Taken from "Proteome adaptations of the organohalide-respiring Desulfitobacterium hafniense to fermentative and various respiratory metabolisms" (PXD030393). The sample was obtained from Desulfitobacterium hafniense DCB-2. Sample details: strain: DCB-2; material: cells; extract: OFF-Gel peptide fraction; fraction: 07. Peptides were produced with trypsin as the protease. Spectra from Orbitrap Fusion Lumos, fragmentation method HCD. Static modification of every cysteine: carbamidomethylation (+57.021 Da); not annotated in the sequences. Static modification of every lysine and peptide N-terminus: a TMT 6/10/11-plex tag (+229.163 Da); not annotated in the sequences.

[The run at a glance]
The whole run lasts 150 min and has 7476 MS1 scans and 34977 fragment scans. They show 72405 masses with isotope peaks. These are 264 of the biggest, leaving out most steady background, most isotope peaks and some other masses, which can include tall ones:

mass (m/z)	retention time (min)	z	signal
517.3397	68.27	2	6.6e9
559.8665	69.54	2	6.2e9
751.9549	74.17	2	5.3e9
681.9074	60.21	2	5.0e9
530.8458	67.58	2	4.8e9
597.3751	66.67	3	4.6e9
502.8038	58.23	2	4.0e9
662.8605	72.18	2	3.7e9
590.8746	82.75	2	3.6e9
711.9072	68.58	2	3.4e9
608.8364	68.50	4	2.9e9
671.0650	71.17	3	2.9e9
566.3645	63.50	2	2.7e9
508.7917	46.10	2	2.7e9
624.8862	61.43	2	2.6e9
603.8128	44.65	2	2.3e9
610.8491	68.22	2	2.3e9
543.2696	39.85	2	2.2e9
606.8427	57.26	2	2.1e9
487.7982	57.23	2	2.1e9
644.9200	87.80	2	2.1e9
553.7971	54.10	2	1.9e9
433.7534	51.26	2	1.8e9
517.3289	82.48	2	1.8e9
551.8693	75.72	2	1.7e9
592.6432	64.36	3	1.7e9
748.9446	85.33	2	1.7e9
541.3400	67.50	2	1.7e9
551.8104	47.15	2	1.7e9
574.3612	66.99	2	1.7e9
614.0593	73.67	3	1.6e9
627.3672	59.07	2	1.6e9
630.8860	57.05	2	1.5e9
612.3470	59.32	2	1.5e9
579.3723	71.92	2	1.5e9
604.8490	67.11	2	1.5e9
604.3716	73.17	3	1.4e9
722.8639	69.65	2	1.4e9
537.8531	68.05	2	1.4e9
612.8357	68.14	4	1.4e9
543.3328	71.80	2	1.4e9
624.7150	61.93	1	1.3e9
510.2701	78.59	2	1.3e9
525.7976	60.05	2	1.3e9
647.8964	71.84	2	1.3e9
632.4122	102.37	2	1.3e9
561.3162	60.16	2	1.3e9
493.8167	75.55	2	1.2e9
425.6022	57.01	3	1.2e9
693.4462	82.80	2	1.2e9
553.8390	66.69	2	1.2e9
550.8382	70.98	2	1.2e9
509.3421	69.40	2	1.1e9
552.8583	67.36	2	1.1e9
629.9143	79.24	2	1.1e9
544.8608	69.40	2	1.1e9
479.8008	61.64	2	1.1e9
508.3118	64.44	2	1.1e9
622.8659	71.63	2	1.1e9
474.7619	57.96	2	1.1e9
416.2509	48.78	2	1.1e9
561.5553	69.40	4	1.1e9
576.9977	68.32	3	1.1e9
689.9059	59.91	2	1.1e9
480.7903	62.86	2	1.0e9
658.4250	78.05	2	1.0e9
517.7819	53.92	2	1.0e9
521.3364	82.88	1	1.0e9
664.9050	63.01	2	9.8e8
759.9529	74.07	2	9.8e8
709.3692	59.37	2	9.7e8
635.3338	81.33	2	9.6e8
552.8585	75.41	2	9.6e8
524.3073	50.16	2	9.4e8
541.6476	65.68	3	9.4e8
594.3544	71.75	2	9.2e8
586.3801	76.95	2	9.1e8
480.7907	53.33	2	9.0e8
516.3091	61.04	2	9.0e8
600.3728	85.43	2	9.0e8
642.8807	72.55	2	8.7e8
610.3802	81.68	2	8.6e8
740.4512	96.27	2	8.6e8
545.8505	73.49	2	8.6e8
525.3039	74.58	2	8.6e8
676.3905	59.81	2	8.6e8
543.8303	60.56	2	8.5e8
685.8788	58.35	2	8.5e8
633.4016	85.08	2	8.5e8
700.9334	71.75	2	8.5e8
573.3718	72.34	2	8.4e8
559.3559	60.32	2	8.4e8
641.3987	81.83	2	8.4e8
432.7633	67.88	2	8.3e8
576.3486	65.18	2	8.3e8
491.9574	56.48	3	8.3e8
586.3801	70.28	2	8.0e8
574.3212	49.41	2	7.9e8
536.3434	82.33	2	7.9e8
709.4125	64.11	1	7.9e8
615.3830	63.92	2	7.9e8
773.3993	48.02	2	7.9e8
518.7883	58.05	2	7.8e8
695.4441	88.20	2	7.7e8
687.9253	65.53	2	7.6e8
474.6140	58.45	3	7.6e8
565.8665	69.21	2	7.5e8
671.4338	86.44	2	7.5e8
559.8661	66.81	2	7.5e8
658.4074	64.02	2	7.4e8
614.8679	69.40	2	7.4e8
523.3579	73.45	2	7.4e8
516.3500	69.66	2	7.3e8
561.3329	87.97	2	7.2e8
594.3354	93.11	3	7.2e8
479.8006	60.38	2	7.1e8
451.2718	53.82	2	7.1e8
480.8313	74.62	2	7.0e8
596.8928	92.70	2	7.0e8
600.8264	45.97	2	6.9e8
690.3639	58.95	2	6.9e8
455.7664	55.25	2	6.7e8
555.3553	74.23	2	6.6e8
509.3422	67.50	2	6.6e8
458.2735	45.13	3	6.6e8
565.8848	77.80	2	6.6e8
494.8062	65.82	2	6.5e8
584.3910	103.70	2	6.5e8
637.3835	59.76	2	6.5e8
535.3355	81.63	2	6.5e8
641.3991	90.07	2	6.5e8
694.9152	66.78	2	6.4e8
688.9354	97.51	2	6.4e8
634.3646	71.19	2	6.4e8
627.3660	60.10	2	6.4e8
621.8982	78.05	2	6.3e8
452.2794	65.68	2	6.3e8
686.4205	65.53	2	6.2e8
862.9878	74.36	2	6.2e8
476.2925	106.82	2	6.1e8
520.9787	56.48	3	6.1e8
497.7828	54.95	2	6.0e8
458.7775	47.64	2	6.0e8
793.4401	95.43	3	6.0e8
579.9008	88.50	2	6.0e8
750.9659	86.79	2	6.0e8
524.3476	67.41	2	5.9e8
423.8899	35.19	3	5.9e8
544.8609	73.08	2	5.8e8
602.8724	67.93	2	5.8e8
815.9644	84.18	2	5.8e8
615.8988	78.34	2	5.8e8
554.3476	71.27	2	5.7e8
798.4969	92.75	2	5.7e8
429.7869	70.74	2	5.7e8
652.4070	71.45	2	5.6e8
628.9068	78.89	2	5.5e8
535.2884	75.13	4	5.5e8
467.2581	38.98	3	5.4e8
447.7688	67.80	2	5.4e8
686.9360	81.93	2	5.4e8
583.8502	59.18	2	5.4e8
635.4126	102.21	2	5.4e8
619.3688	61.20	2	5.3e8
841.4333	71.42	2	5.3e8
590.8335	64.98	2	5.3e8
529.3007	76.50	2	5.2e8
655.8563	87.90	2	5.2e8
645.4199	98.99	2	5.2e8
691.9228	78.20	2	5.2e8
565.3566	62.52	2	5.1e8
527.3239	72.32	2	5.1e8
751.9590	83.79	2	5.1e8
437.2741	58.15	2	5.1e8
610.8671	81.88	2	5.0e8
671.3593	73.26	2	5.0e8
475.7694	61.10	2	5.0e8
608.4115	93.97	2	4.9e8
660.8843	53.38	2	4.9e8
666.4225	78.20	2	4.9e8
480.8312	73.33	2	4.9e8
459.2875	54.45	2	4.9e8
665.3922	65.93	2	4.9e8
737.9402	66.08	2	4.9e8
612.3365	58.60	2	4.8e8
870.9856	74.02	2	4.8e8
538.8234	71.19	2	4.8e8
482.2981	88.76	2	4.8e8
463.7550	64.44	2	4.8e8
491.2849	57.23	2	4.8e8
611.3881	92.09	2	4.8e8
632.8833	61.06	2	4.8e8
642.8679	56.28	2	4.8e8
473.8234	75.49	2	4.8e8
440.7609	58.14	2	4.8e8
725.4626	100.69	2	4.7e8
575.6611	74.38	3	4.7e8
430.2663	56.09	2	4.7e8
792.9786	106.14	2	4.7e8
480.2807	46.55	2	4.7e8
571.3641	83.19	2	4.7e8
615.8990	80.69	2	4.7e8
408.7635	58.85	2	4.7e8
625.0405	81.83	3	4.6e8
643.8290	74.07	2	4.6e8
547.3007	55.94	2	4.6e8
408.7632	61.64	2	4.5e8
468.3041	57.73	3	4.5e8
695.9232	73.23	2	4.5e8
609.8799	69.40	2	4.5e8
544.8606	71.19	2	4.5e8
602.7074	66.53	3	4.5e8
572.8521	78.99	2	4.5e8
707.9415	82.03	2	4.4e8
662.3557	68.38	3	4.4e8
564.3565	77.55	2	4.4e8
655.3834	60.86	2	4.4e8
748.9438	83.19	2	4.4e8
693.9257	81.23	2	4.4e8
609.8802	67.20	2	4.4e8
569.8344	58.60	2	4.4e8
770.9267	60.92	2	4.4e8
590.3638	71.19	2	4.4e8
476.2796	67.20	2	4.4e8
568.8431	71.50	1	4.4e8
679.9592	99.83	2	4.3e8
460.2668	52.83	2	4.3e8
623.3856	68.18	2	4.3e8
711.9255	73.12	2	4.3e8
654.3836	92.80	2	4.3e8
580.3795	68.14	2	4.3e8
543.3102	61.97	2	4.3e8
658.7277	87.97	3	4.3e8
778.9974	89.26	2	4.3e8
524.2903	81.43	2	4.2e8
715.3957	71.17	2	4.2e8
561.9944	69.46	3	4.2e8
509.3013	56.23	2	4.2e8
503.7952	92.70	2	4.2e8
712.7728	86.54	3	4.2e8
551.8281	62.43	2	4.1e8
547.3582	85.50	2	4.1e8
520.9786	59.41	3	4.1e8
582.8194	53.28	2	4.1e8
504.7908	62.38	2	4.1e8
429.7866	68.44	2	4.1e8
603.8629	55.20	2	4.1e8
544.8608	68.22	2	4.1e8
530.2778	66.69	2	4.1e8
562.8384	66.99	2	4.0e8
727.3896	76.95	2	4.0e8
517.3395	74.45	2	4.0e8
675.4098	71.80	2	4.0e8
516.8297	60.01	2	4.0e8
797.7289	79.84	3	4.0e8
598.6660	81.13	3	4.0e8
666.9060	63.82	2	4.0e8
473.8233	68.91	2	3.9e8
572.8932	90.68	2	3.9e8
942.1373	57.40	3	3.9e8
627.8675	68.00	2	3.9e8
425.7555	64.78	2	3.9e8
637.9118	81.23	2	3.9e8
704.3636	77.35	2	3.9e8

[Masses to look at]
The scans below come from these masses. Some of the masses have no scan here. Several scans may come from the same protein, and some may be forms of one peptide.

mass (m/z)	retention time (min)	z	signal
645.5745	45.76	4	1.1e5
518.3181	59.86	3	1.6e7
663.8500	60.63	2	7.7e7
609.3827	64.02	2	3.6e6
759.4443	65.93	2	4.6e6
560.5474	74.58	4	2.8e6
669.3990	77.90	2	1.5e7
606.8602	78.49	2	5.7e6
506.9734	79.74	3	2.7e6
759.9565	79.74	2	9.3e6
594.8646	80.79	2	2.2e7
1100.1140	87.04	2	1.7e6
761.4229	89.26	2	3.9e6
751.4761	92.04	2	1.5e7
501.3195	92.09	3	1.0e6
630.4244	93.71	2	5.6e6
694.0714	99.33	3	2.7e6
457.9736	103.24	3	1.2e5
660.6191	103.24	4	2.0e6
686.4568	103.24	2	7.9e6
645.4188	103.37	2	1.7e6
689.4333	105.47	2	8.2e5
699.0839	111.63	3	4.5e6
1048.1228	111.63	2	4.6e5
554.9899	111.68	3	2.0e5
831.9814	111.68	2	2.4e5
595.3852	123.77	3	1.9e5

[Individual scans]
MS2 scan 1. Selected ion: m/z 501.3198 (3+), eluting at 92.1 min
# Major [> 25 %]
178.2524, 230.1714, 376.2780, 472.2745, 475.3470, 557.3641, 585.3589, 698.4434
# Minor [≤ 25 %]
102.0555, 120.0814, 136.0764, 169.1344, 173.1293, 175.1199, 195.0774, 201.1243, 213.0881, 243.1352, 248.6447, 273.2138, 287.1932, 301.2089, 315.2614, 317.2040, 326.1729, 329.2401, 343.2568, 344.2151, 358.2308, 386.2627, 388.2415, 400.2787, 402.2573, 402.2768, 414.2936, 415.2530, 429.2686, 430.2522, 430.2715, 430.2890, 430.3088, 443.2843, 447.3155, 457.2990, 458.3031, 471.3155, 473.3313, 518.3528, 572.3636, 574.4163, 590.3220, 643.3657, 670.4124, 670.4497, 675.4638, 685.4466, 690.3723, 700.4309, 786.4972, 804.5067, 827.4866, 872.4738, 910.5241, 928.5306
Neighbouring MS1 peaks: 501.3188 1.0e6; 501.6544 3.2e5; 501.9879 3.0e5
Ranking:
1. GGAGLIETVVK 99%
Source protein: Gamma-glutamyl phosphate reductase (proA, B8FUB6)
Labelled peaks:
b5 585.3589
y2 475.3470
y1 376.2780
b4 472.2745
tag ion 230.1714
b6 698.4434
a5 557.3641
b8-H2O 910.5241
b7 827.4866
y4 675.4638
y3 574.4163
b2 344.2151
internal TV-CO 173.1293
imm(E) 102.0555
b3 415.2530
y5-H2O 786.4972
internal IE 243.1352
b1 287.1932
y5 804.5067
a6 670.4497
internal TV 201.1243
b8 928.5306

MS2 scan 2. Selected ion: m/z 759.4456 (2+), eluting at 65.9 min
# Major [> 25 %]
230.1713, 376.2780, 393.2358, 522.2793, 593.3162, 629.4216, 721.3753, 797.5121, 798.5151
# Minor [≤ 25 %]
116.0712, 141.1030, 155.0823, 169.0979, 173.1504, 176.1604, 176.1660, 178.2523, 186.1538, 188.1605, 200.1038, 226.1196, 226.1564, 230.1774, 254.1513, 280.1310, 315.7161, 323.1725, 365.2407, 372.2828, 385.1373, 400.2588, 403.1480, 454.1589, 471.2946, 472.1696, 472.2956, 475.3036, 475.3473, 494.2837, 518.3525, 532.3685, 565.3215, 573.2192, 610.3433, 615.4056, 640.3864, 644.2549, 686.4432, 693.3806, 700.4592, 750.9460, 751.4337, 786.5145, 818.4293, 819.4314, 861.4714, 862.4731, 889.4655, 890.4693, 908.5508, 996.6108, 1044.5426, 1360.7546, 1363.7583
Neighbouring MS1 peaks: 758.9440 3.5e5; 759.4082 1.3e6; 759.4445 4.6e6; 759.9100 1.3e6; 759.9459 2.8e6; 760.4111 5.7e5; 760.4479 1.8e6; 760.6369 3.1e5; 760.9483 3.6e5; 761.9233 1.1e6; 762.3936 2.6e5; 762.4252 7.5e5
Ranking:
1. YEAQPAPGVK 99%
Source protein: Cell divisionFtsK/SpoIIIE (Dhaf_3131, B8G093)
Labelled peaks:
tag ion 230.1713
y4 629.4216
b2 522.2793
b4 721.3753
y1 376.2780
b3 593.3162
y6 797.5121
b1 393.2358
a4 693.3806
a1 365.2407
a2 494.2837
y5 700.4592
a3 565.3215
y3 532.3685
y2 475.3473
internal PG 155.0823
b6 889.4655
internal PGV 254.1513
y7-NH3 908.5508
a6 861.4714
internal PA 169.0979
b5 818.4293
internal AQ 200.1038
internal PA-CO 141.1030
y8 996.6108
internal PAPG 323.1725
internal QP 226.1196

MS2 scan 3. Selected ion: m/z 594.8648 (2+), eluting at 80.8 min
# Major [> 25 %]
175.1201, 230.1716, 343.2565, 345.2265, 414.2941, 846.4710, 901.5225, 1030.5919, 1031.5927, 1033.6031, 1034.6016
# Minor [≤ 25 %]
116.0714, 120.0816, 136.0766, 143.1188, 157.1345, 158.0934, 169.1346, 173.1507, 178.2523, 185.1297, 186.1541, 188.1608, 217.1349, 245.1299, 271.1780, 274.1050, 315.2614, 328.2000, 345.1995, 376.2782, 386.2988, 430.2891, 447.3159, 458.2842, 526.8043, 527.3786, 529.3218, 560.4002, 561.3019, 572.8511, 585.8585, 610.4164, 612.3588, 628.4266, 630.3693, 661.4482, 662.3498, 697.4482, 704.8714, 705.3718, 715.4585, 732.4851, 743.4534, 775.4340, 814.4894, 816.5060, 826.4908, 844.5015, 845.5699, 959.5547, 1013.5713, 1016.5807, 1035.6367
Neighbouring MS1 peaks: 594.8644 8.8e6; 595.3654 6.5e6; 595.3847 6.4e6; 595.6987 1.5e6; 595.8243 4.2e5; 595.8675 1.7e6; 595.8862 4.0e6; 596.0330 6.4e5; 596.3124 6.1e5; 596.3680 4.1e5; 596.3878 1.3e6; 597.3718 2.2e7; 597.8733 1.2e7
Ranking:
1. LALTSEGIR 99%
Source protein: Gamma-glutamyl phosphate reductase (proA, B8FUB6)
Labelled peaks:
tag ion 230.1716
y1 175.1201
y8 846.4710
b7 901.5225
y3 345.2265
b2 414.2941
b1 343.2565
b3 527.3786
a1 315.2614
b4 628.4266
b6 844.5015
b5 715.4585
y1-NH3 158.0934
y7 775.4340
y6 662.3498
b5-H2O 697.4482
a6 816.5060
y3-NH3 328.2000
b4-H2O 610.4164
y2-NH3 271.1780
internal SEG 274.1050
prec-H2O++ 585.8585
a2 386.2988
y5 561.3019
b6-H2O 826.4908
internal AL-CO 157.1345
internal AL 185.1297
Probably co-isolated: DLATLAK (2+), giving y1 376.2782, y2 447.3159, b2 458.2842, b3 529.3218, y3 560.4002, b4 630.3693, y4 661.4482, y5 732.4851, b5 743.4534, b6 814.4894, y6 845.5699

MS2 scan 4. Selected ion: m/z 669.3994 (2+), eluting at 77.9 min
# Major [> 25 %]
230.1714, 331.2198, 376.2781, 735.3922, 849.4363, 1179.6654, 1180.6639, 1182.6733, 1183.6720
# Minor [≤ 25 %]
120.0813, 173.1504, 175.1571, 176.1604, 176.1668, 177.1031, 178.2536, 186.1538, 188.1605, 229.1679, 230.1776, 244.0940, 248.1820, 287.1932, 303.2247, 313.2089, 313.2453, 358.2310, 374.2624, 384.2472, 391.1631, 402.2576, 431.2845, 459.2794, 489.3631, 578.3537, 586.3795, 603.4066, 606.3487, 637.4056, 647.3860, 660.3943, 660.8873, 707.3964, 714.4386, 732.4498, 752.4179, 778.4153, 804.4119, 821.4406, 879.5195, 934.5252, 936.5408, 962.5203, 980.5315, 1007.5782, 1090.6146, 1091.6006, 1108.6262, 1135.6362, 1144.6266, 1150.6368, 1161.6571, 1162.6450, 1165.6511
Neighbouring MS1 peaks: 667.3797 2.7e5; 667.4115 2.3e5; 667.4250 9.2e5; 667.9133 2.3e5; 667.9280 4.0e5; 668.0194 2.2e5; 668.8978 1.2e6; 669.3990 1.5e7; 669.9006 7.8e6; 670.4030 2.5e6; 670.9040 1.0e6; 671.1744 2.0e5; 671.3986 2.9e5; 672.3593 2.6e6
Ranking:
1. TAGFENLK 99%
Source protein: Phosphoserine aminotransferase (serC, B8FWT2)
Labelled peaks:
tag ion 230.1714
b6 849.4363
y1 376.2781
b1 331.2198
b5 735.3922
y7 1007.5782
b3 459.2794
y3 603.4066
y6 936.5408
b4 606.3487
b2 402.2576
a4 578.3537
a1 303.2247
y2 489.3631
b7 962.5203
y4 732.4498
a7 934.5252
a5 707.3964
y5 879.5195
a2 374.2624
a6 821.4406
prec-H2O++ 660.3943
imm(F) 120.0813
prec-NH3++ 660.8873
y3-NH3 586.3795
a3 431.2845
b2-H2O 384.2472
y4-H2O 714.4386
internal FEN 391.1631
internal EN 244.0940

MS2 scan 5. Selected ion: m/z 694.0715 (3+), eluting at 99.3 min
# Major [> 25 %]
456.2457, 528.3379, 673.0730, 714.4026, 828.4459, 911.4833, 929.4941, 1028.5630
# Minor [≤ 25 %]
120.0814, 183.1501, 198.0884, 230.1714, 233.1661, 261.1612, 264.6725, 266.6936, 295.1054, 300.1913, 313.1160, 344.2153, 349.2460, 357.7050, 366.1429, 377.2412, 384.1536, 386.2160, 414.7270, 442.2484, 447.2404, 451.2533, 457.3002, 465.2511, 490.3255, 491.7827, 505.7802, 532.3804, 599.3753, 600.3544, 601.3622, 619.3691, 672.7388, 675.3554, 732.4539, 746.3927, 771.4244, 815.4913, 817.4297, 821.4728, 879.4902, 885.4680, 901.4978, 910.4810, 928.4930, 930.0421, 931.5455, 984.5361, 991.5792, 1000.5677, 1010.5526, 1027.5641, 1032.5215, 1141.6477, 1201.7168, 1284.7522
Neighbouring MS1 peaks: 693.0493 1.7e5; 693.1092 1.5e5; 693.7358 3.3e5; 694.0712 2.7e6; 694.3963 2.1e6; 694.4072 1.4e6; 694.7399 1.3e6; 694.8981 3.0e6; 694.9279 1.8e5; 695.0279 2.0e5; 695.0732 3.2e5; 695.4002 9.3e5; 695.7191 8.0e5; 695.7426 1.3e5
Ranking:
1. FIELM[+15.9949]PIGISSDKR 90%
Source protein: GTP 3',8-cyclase (moaA, B8FNT1)
Labelled peaks:
prec-CH4SO+++ M+1 673.0730
imm(F) 120.0814
prec-CH4SO+++ 672.7388
b3 619.3691
y2++ 266.6936
tag ion 230.1714
b4 732.4539
b5-CH4SO 815.4913
y9 1201.7168
y2 532.3804
y7 991.5792
b1 377.2412
y9++ 601.3622
b2 490.3255
a1 349.2460
y10-CH4SO 1284.7522
b5 879.4902
y5 821.4728

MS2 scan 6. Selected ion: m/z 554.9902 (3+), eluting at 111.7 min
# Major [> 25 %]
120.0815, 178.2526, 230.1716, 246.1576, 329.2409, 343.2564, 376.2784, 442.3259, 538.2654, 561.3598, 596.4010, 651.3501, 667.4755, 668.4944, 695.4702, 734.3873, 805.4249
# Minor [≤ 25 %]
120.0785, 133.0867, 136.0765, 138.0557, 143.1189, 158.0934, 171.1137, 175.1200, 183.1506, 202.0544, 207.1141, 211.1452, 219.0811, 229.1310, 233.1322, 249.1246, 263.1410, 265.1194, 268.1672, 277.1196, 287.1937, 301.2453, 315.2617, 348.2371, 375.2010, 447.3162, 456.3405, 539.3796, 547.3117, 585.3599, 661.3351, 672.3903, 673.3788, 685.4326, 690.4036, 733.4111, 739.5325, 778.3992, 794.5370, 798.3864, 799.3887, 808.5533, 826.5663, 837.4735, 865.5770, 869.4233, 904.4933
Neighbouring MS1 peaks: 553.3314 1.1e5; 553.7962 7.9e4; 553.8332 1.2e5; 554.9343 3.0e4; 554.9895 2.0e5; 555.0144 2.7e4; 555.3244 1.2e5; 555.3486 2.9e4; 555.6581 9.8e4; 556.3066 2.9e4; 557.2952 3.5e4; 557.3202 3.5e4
Ranking:
1. VPLGVVAM[+15.9949]IYEAR 98%
Source protein: Gamma-glutamyl phosphate reductase (proA, B8FUB6)
Labelled peaks:
b4 596.4010
b5 695.4702
b1 329.2409
tag ion 230.1716
y7-CH4SO 805.4249
y4 538.2654
y2 246.1576
y5 651.3501
y6-CH4SO 734.3873
a5 667.4755
y1 175.1200
a1 301.2453
imm(Y) 136.0765
y7 869.4233
y8-CH4SO 904.4933
b6 794.5370
internal PLG 268.1672
b3 539.3796
b7 865.5770
y6 798.3864
y1-NH3 158.0934
y3 375.2010
y2-NH3 229.1310

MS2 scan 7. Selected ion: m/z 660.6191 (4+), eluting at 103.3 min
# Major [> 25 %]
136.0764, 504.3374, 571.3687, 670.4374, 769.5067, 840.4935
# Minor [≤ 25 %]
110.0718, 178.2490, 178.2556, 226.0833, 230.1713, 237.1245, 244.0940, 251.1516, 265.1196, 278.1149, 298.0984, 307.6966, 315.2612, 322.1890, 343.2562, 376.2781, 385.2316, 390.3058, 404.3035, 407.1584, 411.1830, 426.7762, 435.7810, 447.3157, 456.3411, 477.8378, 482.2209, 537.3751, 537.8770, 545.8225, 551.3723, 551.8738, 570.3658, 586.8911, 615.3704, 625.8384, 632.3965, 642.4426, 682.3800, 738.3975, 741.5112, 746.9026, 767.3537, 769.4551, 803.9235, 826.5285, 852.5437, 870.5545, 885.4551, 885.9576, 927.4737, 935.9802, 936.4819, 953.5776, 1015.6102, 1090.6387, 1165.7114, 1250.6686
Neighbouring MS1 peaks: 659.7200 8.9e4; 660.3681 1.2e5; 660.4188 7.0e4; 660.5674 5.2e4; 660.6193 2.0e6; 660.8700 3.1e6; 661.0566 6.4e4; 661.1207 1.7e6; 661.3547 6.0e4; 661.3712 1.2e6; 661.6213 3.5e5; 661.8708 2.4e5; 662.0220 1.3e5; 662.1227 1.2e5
Ranking:
1. ILDVVTYNEICHLAHQGAK 99%
Source protein: Aspartokinase (Dhaf_3659, B8FQY9)
Labelled peaks:
b3 571.3687
b4 670.4374
imm(Y) 136.0764
y3 504.3374
b5 769.5067
y6 840.4935
y5 769.4551
y4 632.3965
tag ion 230.1713
b6-H2O 852.5437
b6 870.5545
imm(H) 110.0718
y1 376.2781
y7 953.5776
y9++ 625.8384
b1 343.2562
internal ICH 411.1830
internal TY-CO 237.1245
y12++ 803.9235
b2 456.3411
internal CH 298.0984
internal NE 244.0940
y8++ 545.8225
y4-NH3 615.3704
y2 447.3157
a4 642.4426
y10++ 682.3800
y14++ M+1 936.4819
y13++ M+1 885.9576
y11++ 746.9026
a5 741.5112
y8 1090.6387
y13++ 885.4551
internal YN 278.1149
internal YNE 407.1584
a1 315.2612
internal CHLA 482.2209
y14++ 935.9802
internal HL 251.1516
y9 1250.6686
internal HLA 322.1890
b7-H2O 1015.6102
internal TY 265.1196
internal NE-H2O 226.0833
y5++ 385.2316
y14-NH3++ 927.4737

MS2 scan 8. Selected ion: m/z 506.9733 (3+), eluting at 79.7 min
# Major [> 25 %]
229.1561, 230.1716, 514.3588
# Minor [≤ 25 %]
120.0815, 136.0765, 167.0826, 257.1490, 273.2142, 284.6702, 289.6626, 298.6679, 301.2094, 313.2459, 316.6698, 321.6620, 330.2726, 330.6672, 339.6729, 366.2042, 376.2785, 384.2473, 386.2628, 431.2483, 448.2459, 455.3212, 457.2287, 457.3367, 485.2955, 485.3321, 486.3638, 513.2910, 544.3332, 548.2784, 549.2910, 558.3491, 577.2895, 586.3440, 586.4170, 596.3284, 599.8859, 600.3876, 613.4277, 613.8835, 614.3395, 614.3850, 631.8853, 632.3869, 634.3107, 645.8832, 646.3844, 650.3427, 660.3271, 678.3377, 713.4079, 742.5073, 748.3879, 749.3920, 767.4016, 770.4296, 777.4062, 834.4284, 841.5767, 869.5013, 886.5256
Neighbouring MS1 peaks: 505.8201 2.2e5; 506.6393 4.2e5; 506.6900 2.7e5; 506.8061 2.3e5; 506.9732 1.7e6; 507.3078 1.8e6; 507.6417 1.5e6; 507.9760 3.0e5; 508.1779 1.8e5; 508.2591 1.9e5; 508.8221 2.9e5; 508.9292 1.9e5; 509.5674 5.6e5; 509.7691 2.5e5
Ranking:
1. AM[+15.9949]ETVGVKPL 99%
Source protein: Peptidase T (pepT, B8G1J0)
Labelled peaks:
tag ion 230.1716
y2 229.1561
internal GVK 514.3588
b4 678.3377
b2 448.2459
y5 742.5073
b3 577.2895
b1 301.2094
y3 586.4170
b4-H2O 660.3271
b6-CH4SO 770.4296
b4-CH4SO 614.3395
b6 834.4284
b8++ M+1 646.3844
b3-CH4SO 513.2910
b2-CH4SO 384.2473
b8++ 645.8832
internal VGVK 613.4277
b7-CH4SO 869.5013
b5-CH4SO 713.4079
a1 273.2142
b5 777.4062
y6 841.5767
a4 650.3427
a3 549.2910

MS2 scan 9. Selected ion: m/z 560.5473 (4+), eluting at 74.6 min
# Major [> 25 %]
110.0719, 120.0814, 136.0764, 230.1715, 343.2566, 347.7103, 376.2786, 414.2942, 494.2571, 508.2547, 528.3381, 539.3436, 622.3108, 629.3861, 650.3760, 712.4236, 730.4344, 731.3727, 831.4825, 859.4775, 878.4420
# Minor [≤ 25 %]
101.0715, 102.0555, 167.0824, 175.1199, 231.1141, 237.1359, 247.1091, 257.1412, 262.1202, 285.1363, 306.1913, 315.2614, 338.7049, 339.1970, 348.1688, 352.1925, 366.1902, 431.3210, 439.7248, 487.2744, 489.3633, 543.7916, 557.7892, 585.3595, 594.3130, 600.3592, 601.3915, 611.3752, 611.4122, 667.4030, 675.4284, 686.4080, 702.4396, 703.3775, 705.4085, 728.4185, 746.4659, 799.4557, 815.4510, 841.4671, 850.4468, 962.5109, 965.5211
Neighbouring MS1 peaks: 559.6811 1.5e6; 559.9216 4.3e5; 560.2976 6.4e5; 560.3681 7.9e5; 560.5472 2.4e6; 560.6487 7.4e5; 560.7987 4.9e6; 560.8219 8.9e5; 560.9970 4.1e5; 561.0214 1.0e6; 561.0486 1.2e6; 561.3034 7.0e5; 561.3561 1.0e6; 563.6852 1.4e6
Ranking:
1. YGSGHFHVEITDQYK 99%
Source protein: Peptidase T (pepT, B8G1J0)
Labelled peaks:
imm(F) 120.0814
y1 376.2786
b6 878.4420
b7++ 508.2547
y2 539.3436
b9++ 622.3108
tag ion 230.1715
imm(H) 110.0719
b5 731.3727
imm(Y) 136.0764
y3-NH3 650.3760
b8++ 557.7892
b4 594.3130
a6 850.4468
b5++ 366.1902
a5 703.3775
imm(E) 102.0555
b6++ 439.7248
internal HF-CO 257.1412
internal HV 237.1359
y3 667.4030
imm(Q) 101.0715
internal HF 285.1363

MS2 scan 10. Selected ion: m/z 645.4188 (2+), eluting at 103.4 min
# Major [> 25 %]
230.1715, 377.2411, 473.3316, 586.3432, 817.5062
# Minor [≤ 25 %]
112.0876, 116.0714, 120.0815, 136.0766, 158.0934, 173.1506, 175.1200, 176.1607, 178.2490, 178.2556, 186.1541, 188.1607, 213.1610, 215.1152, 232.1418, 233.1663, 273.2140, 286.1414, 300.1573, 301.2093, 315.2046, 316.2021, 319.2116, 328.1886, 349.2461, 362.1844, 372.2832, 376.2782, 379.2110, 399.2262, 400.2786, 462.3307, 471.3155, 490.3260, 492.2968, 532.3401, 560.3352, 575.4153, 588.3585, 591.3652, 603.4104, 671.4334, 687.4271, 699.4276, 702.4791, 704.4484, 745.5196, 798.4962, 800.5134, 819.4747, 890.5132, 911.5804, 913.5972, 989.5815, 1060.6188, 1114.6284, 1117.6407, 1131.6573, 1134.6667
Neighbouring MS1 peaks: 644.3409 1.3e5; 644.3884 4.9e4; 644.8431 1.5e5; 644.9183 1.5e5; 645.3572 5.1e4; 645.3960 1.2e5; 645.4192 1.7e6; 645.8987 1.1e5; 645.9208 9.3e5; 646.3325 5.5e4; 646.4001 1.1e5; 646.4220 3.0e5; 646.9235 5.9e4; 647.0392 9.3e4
Ranking:
1. FLLVDPK 90%
2. FILVDPK 10%
The sequence fits with Ile and with Leu.
Source protein: Cell divisionFtsK/SpoIIIE (Dhaf_3131, B8G093)
Labelled peaks under the best match:
y2 473.3316
tag ion 230.1715
b5 817.5062
b1 377.2411
b2 490.3260
b3 603.4104
a1 349.2461
y1 376.2782
imm(F) 120.0815
b4 702.4791
a2 462.3307
y3 588.3585
y4 687.4271
internal LV 213.1610
y6 913.5972
a3 575.4153
y5 800.5134
internal LVD 328.1886

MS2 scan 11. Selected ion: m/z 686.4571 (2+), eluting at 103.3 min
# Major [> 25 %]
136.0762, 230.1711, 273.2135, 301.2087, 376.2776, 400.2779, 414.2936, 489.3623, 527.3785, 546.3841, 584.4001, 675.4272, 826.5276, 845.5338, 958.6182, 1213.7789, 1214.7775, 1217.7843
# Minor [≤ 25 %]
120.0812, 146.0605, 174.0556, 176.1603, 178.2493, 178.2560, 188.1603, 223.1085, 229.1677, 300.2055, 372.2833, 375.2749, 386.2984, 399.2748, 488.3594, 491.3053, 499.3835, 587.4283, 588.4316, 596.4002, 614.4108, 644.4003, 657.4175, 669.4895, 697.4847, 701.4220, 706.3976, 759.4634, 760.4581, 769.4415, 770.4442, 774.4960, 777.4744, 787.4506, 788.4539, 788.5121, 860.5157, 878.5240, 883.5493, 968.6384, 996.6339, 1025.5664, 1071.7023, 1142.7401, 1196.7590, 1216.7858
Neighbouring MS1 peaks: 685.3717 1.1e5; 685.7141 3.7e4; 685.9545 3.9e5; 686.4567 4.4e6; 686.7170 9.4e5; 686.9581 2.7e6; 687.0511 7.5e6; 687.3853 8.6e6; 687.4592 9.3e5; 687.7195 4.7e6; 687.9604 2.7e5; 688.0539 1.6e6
Ranking:
1. AILGLEGLK 99%
Source protein: GTP 3',8-cyclase (moaA, B8FNT1)
Labelled peaks:
b1 301.2087
tag ion 230.1711
b2 414.2936
y1 376.2776
y6 845.5338
y7 958.6182
y3 546.3841
b3 527.3785
b4 584.4001
a1 273.2135
y2 489.3623
y4 675.4272
b6 826.5276
a2 386.2984
y8 1071.7023
b7 883.5493
b5 697.4847
y5 788.5121
a5 669.4895
b8 996.6339
a3 499.3835
a8 968.6384
y4-H2O 657.4175

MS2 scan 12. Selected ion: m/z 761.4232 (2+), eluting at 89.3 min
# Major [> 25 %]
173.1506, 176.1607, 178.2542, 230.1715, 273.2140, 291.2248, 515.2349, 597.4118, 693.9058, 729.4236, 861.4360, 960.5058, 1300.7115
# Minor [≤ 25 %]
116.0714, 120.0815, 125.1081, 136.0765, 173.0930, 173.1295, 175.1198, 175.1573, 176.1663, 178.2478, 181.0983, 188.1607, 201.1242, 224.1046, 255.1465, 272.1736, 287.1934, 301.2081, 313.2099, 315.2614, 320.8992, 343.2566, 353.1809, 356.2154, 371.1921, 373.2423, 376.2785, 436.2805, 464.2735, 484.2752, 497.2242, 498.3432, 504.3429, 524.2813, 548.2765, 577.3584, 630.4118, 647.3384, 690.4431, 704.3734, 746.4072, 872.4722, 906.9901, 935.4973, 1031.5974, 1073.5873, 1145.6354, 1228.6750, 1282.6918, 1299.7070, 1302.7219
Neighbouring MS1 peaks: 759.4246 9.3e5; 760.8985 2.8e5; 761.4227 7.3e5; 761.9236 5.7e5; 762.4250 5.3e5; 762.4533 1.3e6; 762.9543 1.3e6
Ranking:
1. M[+15.9949]NGYVDVIIPR 90%
Source protein: Gamma-glutamyl phosphate reductase (proA, B8FUB6)
Labelled peaks:
tag ion 230.1715
prec-CH4SO++ 729.4236
b6-CH4SO 861.4360
y5 597.4118
b7-CH4SO 960.5058
y2-NH3 255.1465
y1 175.1198
b8-CH4SO 1073.5873
y2 272.1736
y10 1145.6354
b4-CH4SO 647.3384
b3-CH4SO 484.2752
y4 498.3432
b5-CH4SO 746.4072
imm(Y) 136.0765
b3 548.2765
y9 1031.5974

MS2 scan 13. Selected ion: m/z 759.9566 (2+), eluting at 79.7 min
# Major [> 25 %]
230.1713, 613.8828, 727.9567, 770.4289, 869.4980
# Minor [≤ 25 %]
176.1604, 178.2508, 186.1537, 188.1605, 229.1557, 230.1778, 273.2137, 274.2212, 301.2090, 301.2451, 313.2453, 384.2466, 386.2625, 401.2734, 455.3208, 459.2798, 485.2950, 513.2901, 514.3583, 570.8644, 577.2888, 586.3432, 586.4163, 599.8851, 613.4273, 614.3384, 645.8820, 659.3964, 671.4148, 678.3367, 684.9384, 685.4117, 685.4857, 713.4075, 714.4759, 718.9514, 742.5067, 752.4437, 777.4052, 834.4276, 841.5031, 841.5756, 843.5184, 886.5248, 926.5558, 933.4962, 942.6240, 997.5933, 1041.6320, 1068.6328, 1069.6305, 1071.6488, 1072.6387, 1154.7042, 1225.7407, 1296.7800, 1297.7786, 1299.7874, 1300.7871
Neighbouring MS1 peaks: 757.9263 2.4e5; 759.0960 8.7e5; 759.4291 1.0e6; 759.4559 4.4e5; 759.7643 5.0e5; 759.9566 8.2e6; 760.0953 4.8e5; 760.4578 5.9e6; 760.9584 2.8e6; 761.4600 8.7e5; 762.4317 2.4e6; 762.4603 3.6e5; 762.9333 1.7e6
Same neutral mass as scan 8, at another charge and at about the same time. The peaks in common include that scan's b4, b5, b6, b8++, y2, y3, y5 and y6.
Ranking:
1. AM[+15.9949]ETVGVKPL 99%
Source protein: Peptidase T (pepT, B8G1J0)
Labelled peaks:
prec-CH4SO++ 727.9567
tag ion 230.1713
b6-CH4SO 770.4289
b7-CH4SO 869.4980
b4-CH4SO 614.3384
b1 301.2090
y5 742.5067
a1 273.2137
y3 586.4163
b5-CH4SO 713.4075
b3-CH4SO 513.2901
y6 841.5756
b2-CH4SO 384.2466
y2 229.1557
b8++ 645.8820
y9-CH4SO 1154.7042
y7 942.6240
b4 678.3367
b6 834.4276
b7 933.4962
b3 577.2888
b5 777.4052
y4 685.4857

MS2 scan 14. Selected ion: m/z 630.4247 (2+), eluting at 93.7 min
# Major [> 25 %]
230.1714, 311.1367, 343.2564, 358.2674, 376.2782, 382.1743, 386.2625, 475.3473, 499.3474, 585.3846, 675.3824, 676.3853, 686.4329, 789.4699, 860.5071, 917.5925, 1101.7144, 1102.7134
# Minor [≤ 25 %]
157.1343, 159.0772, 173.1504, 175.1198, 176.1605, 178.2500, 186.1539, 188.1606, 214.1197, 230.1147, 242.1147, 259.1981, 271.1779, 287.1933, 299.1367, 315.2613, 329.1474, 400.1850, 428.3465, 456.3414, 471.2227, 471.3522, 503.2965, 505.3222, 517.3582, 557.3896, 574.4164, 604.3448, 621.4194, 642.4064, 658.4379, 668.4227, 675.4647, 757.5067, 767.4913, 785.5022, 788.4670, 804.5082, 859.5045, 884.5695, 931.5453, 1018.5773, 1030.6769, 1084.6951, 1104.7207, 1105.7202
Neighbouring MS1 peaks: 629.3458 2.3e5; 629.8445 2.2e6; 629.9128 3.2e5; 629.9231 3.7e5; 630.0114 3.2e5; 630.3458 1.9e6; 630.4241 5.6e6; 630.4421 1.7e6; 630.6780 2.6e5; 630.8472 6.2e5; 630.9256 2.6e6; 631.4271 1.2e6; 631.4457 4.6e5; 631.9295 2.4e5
Ranking:
1. LLETVVK 50%
2. LIETVVK 50%
The sequence fits with Ile and with Leu.
Source protein: Gamma-glutamyl phosphate reductase (proA, B8FUB6) (or a close relative)
Labelled peaks under the best match:
tag ion 230.1714
b1 343.2564
y1 376.2782
y1-H2O 358.2674
b3 585.3846
y6 917.5925
b4 686.4329
y2 475.3473
a1 315.2613
b5 785.5022
y4 675.4647
b2 456.3414
y5 804.5082
b6 884.5695
y3 574.4164
b5-H2O 767.4913
a5 757.5067
a3 557.3896
b4-H2O 668.4227
a2 428.3465
y4-NH3 658.4379
prec-H2O++ 621.4194

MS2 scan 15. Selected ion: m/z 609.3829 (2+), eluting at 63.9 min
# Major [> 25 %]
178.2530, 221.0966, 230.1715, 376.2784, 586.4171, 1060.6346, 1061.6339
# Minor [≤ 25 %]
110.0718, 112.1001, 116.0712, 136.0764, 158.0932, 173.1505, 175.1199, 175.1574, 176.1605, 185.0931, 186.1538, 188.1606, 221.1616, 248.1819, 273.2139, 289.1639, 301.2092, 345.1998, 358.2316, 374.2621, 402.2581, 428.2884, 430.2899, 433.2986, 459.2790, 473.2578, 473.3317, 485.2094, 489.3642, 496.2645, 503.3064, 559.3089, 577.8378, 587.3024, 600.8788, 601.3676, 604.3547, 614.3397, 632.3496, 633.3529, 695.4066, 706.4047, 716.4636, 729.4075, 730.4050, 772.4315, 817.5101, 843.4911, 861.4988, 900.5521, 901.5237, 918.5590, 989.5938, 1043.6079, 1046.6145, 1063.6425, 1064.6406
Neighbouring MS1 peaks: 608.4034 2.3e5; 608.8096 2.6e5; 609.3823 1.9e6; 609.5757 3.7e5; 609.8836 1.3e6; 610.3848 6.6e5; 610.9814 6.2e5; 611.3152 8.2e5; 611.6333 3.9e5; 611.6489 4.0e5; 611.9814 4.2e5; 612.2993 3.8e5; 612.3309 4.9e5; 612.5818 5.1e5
Ranking:
1. ATTEPLK 99%
Source protein: Cell divisionFtsK/SpoIIIE (Dhaf_3131, B8G093)
Labelled peaks:
tag ion 230.1715
y3 586.4171
y1 376.2784
b1 301.2092
a1 273.2139
b4 632.3496
b2 402.2581
b3 503.3064
a4 604.3547
a2 374.2621
y6++ 459.2790
y2 489.3642
y4++ 358.2316
b5 729.4075
b4-H2O 614.3397

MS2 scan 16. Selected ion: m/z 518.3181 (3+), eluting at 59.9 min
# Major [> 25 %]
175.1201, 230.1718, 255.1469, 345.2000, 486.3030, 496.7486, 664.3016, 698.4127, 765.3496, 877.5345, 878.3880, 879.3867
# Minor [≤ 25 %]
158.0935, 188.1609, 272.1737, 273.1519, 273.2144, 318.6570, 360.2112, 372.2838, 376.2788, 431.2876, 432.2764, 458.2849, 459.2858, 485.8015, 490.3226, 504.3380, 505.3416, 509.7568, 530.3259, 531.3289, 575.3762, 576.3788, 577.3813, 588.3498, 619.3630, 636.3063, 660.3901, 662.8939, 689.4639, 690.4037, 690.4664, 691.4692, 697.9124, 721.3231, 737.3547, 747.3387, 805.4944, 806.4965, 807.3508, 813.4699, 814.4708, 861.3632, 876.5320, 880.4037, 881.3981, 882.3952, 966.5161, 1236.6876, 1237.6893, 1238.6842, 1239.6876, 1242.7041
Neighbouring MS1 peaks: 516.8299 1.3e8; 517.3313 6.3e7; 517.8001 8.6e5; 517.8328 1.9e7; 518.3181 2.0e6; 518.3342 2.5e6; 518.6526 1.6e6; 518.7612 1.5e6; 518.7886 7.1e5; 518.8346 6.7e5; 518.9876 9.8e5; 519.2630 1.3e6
Ranking:
1. KFEAENK 90%
Source protein: Phosphoserine aminotransferase (serC, B8FWT2)
Labelled peaks:
tag ion 230.1718
y1 376.2788
b4-NH3++ 459.2858
y4 690.4037
y6 966.5161
y2 490.3226
b3++ 432.2764
y3 619.3630

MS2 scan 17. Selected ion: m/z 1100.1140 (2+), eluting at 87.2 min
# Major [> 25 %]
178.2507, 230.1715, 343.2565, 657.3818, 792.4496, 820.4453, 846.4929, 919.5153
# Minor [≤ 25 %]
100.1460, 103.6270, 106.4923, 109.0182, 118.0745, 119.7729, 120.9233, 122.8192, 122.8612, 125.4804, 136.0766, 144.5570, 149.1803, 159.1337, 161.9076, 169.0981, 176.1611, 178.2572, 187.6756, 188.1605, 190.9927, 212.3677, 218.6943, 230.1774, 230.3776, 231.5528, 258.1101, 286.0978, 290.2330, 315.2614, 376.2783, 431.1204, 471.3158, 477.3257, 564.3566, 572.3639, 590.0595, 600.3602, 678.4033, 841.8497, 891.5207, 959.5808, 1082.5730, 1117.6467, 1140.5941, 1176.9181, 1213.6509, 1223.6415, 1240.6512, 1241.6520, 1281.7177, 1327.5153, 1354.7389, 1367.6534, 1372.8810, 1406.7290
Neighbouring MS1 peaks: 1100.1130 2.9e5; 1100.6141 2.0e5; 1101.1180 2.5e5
Ranking:
1. IQEGYVYGTLPANSTK 99%
Source protein: Peptidase T (pepT, B8G1J0)
Labelled peaks:
tag ion 230.1715
y6 846.4929
b5 820.4453
b4 657.3818
b1 343.2565
a5 792.4496
b6 919.5153
a1 315.2614
b2 471.3158
y1 376.2783
b3 600.3602
b9 M+1 1241.6520
y2 477.3257
b7 1082.5730
a3 572.3639
b9 1240.6512
a6 891.5207
y9 1117.6467
y7 959.5808
y3 564.3566
y4 678.4033
internal PA 169.0981
imm(Y) 136.0766
internal QE 258.1101

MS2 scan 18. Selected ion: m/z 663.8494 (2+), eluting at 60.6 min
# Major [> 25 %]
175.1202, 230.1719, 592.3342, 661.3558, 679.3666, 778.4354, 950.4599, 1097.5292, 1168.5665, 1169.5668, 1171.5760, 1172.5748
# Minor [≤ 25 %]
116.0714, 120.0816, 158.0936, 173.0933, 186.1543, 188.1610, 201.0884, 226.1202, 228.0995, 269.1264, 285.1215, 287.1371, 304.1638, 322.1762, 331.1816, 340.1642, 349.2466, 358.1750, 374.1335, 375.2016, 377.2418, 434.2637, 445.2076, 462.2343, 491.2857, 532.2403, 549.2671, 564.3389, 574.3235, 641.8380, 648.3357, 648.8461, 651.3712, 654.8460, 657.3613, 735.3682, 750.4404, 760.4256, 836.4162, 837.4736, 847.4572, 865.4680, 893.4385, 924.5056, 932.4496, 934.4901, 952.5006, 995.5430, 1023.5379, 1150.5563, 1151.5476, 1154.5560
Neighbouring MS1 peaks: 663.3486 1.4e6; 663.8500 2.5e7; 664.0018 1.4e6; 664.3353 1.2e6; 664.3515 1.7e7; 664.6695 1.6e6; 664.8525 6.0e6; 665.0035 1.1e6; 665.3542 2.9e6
Ranking:
1. FGGTSVSSAER 99%
Source protein: Aspartokinase (Dhaf_3659, B8FQY9)
Labelled peaks:
tag ion 230.1719
y1 175.1202
b5 679.3666
y10 950.4599
b6 778.4354
b5-H2O 661.3558
b4 592.3342
a1 349.2466
b7 865.4680
b8 952.5006
b1 377.2418
a6 750.4404
y1-NH3 158.0936
b8-H2O 934.4901
a5 651.3712
prec-H2O++ 654.8460
b3 491.2857
b7-H2O 847.4572
y2-NH3 287.1371
b9 1023.5379
y7 735.3682
y9 893.4385
a4 564.3389
y5 549.2671
b2 434.2637
a8 924.5056
y4 462.2343
y3-NH3 358.1750
internal AE 201.0884
y3 375.2016
y6 648.3357
imm(F) 120.0816
y10-H2O 932.4496
y2 304.1638
a9 995.5430
b6-H2O 760.4256
y8 836.4162
a7 837.4736
y4-NH3 445.2076
y5-NH3 532.2403
b4-H2O 574.3235
internal AE-CO 173.0933

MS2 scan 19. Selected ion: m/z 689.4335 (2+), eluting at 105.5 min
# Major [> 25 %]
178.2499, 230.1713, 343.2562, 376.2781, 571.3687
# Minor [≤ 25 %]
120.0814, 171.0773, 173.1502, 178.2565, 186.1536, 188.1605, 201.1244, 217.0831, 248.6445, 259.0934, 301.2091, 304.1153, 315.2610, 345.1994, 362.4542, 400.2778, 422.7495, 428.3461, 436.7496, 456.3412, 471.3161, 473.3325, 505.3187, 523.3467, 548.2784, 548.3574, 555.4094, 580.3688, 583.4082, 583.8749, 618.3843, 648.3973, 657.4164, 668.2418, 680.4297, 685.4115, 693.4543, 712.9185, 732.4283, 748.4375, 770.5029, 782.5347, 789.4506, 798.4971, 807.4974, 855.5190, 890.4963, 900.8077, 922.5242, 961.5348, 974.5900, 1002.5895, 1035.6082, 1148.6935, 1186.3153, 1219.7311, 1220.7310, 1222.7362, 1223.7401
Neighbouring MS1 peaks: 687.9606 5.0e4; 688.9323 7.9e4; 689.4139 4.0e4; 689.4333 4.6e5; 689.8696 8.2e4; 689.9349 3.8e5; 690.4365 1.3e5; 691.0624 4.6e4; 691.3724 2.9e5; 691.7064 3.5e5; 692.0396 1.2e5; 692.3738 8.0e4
Ranking:
1. ILDNLGFK 99%
Source protein: Aspartokinase (Dhaf_3659, B8FQY9)
Labelled peaks:
tag ion 230.1713
b3 571.3687
b1 343.2562
y1 376.2781
b4 685.4115
a1 315.2610
y5 807.4974
y3 580.3688
b2 456.3412
y7 1035.6082
b6 855.5190
y2 523.3467
y4 693.4543
y6 922.5242
a5 770.5029
b5 798.4971
imm(F) 120.0814
prec-H2O++ 680.4297
b7 1002.5895
a4 657.4164
a7 974.5900
a2 428.3461

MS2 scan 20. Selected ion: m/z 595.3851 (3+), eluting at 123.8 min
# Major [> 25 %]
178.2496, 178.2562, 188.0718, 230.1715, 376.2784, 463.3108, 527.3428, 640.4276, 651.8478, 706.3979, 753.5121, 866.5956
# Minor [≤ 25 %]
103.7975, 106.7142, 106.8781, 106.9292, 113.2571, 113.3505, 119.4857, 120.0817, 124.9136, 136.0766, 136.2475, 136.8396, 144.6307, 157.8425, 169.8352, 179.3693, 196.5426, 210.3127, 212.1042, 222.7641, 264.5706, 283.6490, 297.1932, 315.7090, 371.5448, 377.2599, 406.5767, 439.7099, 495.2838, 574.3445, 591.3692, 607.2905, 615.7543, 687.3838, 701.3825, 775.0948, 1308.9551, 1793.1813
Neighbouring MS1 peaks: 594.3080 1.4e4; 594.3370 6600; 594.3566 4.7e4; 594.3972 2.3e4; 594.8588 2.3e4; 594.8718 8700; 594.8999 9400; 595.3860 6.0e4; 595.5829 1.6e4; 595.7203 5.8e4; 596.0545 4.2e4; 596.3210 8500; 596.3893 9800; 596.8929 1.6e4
Ranking:
1. SPLILLVLDQSK 99%
Source protein: Putative transcriptional regulator, PucR family (Dhaf_1109, B8FZU5)
Labelled peaks:
b5 753.5121
b4 640.4276
y2 463.3108
tag ion 230.1715
y1 376.2784
y4 706.3979
b3 527.3428
b6 866.5956
y3 591.3692
y3-NH3 574.3445

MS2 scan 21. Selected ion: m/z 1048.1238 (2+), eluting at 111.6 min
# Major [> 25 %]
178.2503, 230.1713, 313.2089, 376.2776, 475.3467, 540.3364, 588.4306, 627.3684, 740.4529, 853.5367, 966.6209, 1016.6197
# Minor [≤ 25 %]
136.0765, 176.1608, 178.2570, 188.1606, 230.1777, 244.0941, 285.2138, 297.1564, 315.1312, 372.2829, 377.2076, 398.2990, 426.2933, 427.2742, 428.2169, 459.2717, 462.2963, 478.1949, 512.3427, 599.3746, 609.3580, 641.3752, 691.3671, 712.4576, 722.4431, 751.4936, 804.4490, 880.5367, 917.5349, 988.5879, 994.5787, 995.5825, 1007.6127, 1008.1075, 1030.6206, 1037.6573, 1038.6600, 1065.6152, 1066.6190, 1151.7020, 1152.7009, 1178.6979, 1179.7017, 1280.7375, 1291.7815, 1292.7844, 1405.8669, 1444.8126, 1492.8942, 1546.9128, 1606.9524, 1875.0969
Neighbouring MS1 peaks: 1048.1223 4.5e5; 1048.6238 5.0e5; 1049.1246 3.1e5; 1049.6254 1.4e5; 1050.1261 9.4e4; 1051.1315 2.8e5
Ranking:
1. M[+15.9949]INSILLANEYIVK 99%
Source protein: Peptidase T (pepT, B8G1J0)
Labelled peaks:
tag ion 230.1713
y1 376.2776
b6-CH4SO 853.5367
b4-CH4SO 627.3684
b5-CH4SO 740.4529
y2 475.3467
b7-CH4SO 966.6209
b3-CH4SO 540.3364
y3 588.4306
y4 751.4936
y7 M+1 1066.6190
y7 1065.6152
y6 M+1 995.5825
b1 377.2076
y8 M+1 1179.7017
b2-CH4SO 426.2933
y6 994.5787
b8-CH4SO M+1 1038.6600
b6 917.5349
b8-CH4SO 1037.6573
y8 1178.6979
b5 804.4490
b10-CH4SO 1280.7375
y5 880.5367
y9 1291.7815
b9-CH4SO M+1 1152.7009
b4 691.3671
internal ANE 315.1312
b9-CH4SO 1151.7020
a2 462.2963
internal ANEY 478.1949
internal LANE 428.2169
imm(Y) 136.0765
b7 1030.6206

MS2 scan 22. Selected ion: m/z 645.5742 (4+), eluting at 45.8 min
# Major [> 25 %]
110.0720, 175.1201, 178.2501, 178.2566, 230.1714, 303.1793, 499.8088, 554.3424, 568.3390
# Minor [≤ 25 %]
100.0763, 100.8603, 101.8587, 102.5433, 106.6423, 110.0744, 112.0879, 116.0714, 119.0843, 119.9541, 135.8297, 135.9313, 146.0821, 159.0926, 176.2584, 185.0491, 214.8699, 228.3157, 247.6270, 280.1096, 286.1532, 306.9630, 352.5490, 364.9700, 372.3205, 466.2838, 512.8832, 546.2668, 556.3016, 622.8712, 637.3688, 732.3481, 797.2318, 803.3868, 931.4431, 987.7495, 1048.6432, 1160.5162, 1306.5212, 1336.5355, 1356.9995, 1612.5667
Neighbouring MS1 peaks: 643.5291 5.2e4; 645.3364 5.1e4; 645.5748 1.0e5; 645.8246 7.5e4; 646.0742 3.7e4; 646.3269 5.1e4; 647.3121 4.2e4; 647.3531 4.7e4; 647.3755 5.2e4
Ranking:
1. NKPAEHHM[+15.9949]NDQAWQDQR 85%
2. NKPAEHH[+15.9949]MNDQAWQDQR 10%
The fragments leave the site open.
Source protein: GTP 3',8-cyclase (moaA, B8FNT1)
Labelled peaks under the best match:
b6++ 568.3390
y2 303.1793
imm(H) 110.0720
y1 175.1201
b5++ 499.8088
tag ion 230.1714
y7 931.4431
imm(W) 159.0926
y4 546.2668
y6 803.3868
y9 1160.5162
y5 732.3481
y2-NH3 286.1532
imm(R-NH3) 112.0879

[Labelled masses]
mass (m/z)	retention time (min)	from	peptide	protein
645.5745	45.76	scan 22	NKPAEHHM[+15.9949]NDQAWQDQR (site uncertain)	moaA
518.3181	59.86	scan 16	KFEAENK	serC
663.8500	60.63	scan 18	FGGTSVSSAER	Aspartokinase (B8FQY9)
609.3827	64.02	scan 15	ATTEPLK	Cell divisionFtsK/SpoIIIE (B8G093)
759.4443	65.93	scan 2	YEAQPAPGVK	Cell divisionFtsK/SpoIIIE (B8G093)
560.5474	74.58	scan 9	YGSGHFHVEITDQYK	pepT
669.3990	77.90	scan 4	TAGFENLK	serC
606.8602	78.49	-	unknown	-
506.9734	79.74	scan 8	AM[+15.9949]ETVGVKPL	pepT
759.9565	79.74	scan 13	AM[+15.9949]ETVGVKPL	pepT
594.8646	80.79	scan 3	LALTSEGIR	proA
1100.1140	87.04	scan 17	IQEGYVYGTLPANSTK	pepT
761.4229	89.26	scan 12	M[+15.9949]NGYVDVIIPR	proA
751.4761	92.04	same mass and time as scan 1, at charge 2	GGAGLIETVVK	proA
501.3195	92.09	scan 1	GGAGLIETVVK	proA
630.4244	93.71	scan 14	LLETVVK (I or L uncertain)	proA (or a close relative)
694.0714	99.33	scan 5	FIELM[+15.9949]PIGISSDKR	moaA
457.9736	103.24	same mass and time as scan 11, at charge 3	AILGLEGLK	moaA
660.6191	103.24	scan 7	ILDVVTYNEICHLAHQGAK	Aspartokinase (B8FQY9)
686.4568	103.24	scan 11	AILGLEGLK	moaA
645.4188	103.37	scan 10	FLLVDPK	Cell divisionFtsK/SpoIIIE (B8G093)
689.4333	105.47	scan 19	ILDNLGFK	Aspartokinase (B8FQY9)
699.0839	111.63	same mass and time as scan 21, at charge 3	M[+15.9949]INSILLANEYIVK	pepT
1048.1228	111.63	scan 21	M[+15.9949]INSILLANEYIVK	pepT
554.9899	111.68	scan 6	VPLGVVAM[+15.9949]IYEAR	proA
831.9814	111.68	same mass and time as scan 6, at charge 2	VPLGVVAM[+15.9949]IYEAR	proA
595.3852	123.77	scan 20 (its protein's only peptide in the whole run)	SPLILLVLDQSK	Putative transcriptional regulator, PucR family (B8FZU5) (rests on one peptide)

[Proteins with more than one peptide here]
- Scans 1, 3, 6, 12 and 14: 5 peptides of Gamma-glutamyl phosphate reductase (proA, B8FUB6). These scans cover residues 71-79, 114-126 and 194-215 of its 417 residues. 1 of the peptides could also come from a close relative.
- Scans 2, 10 and 15: 3 peptides of Cell divisionFtsK/SpoIIIE (Dhaf_3131, B8G093). These scans cover residues 223-229, 356-365 and 482-488 of its 779 residues.
- Scans 4 and 16: 2 peptides of Phosphoserine aminotransferase (serC, B8FWT2). These scans cover residues 317-324 and 354-360 of its 362 residues.
- Scans 5, 11 and 22: 3 peptides of GTP 3',8-cyclase (moaA, B8FNT1). These scans cover residues 185-198, 209-217 and 300-316 of its 323 residues.
- Scans 7, 18 and 19: 3 peptides of Aspartokinase (Dhaf_3659, B8FQY9). These scans cover residues 8-18, 196-214 and 329-336 of its 409 residues.
- Scans 8, 9, 13, 17 and 21: 4 peptides of Peptidase T (pepT, B8G1J0). These scans cover residues 52-67, 232-245, 306-320 and 339-348 of its 410 residues.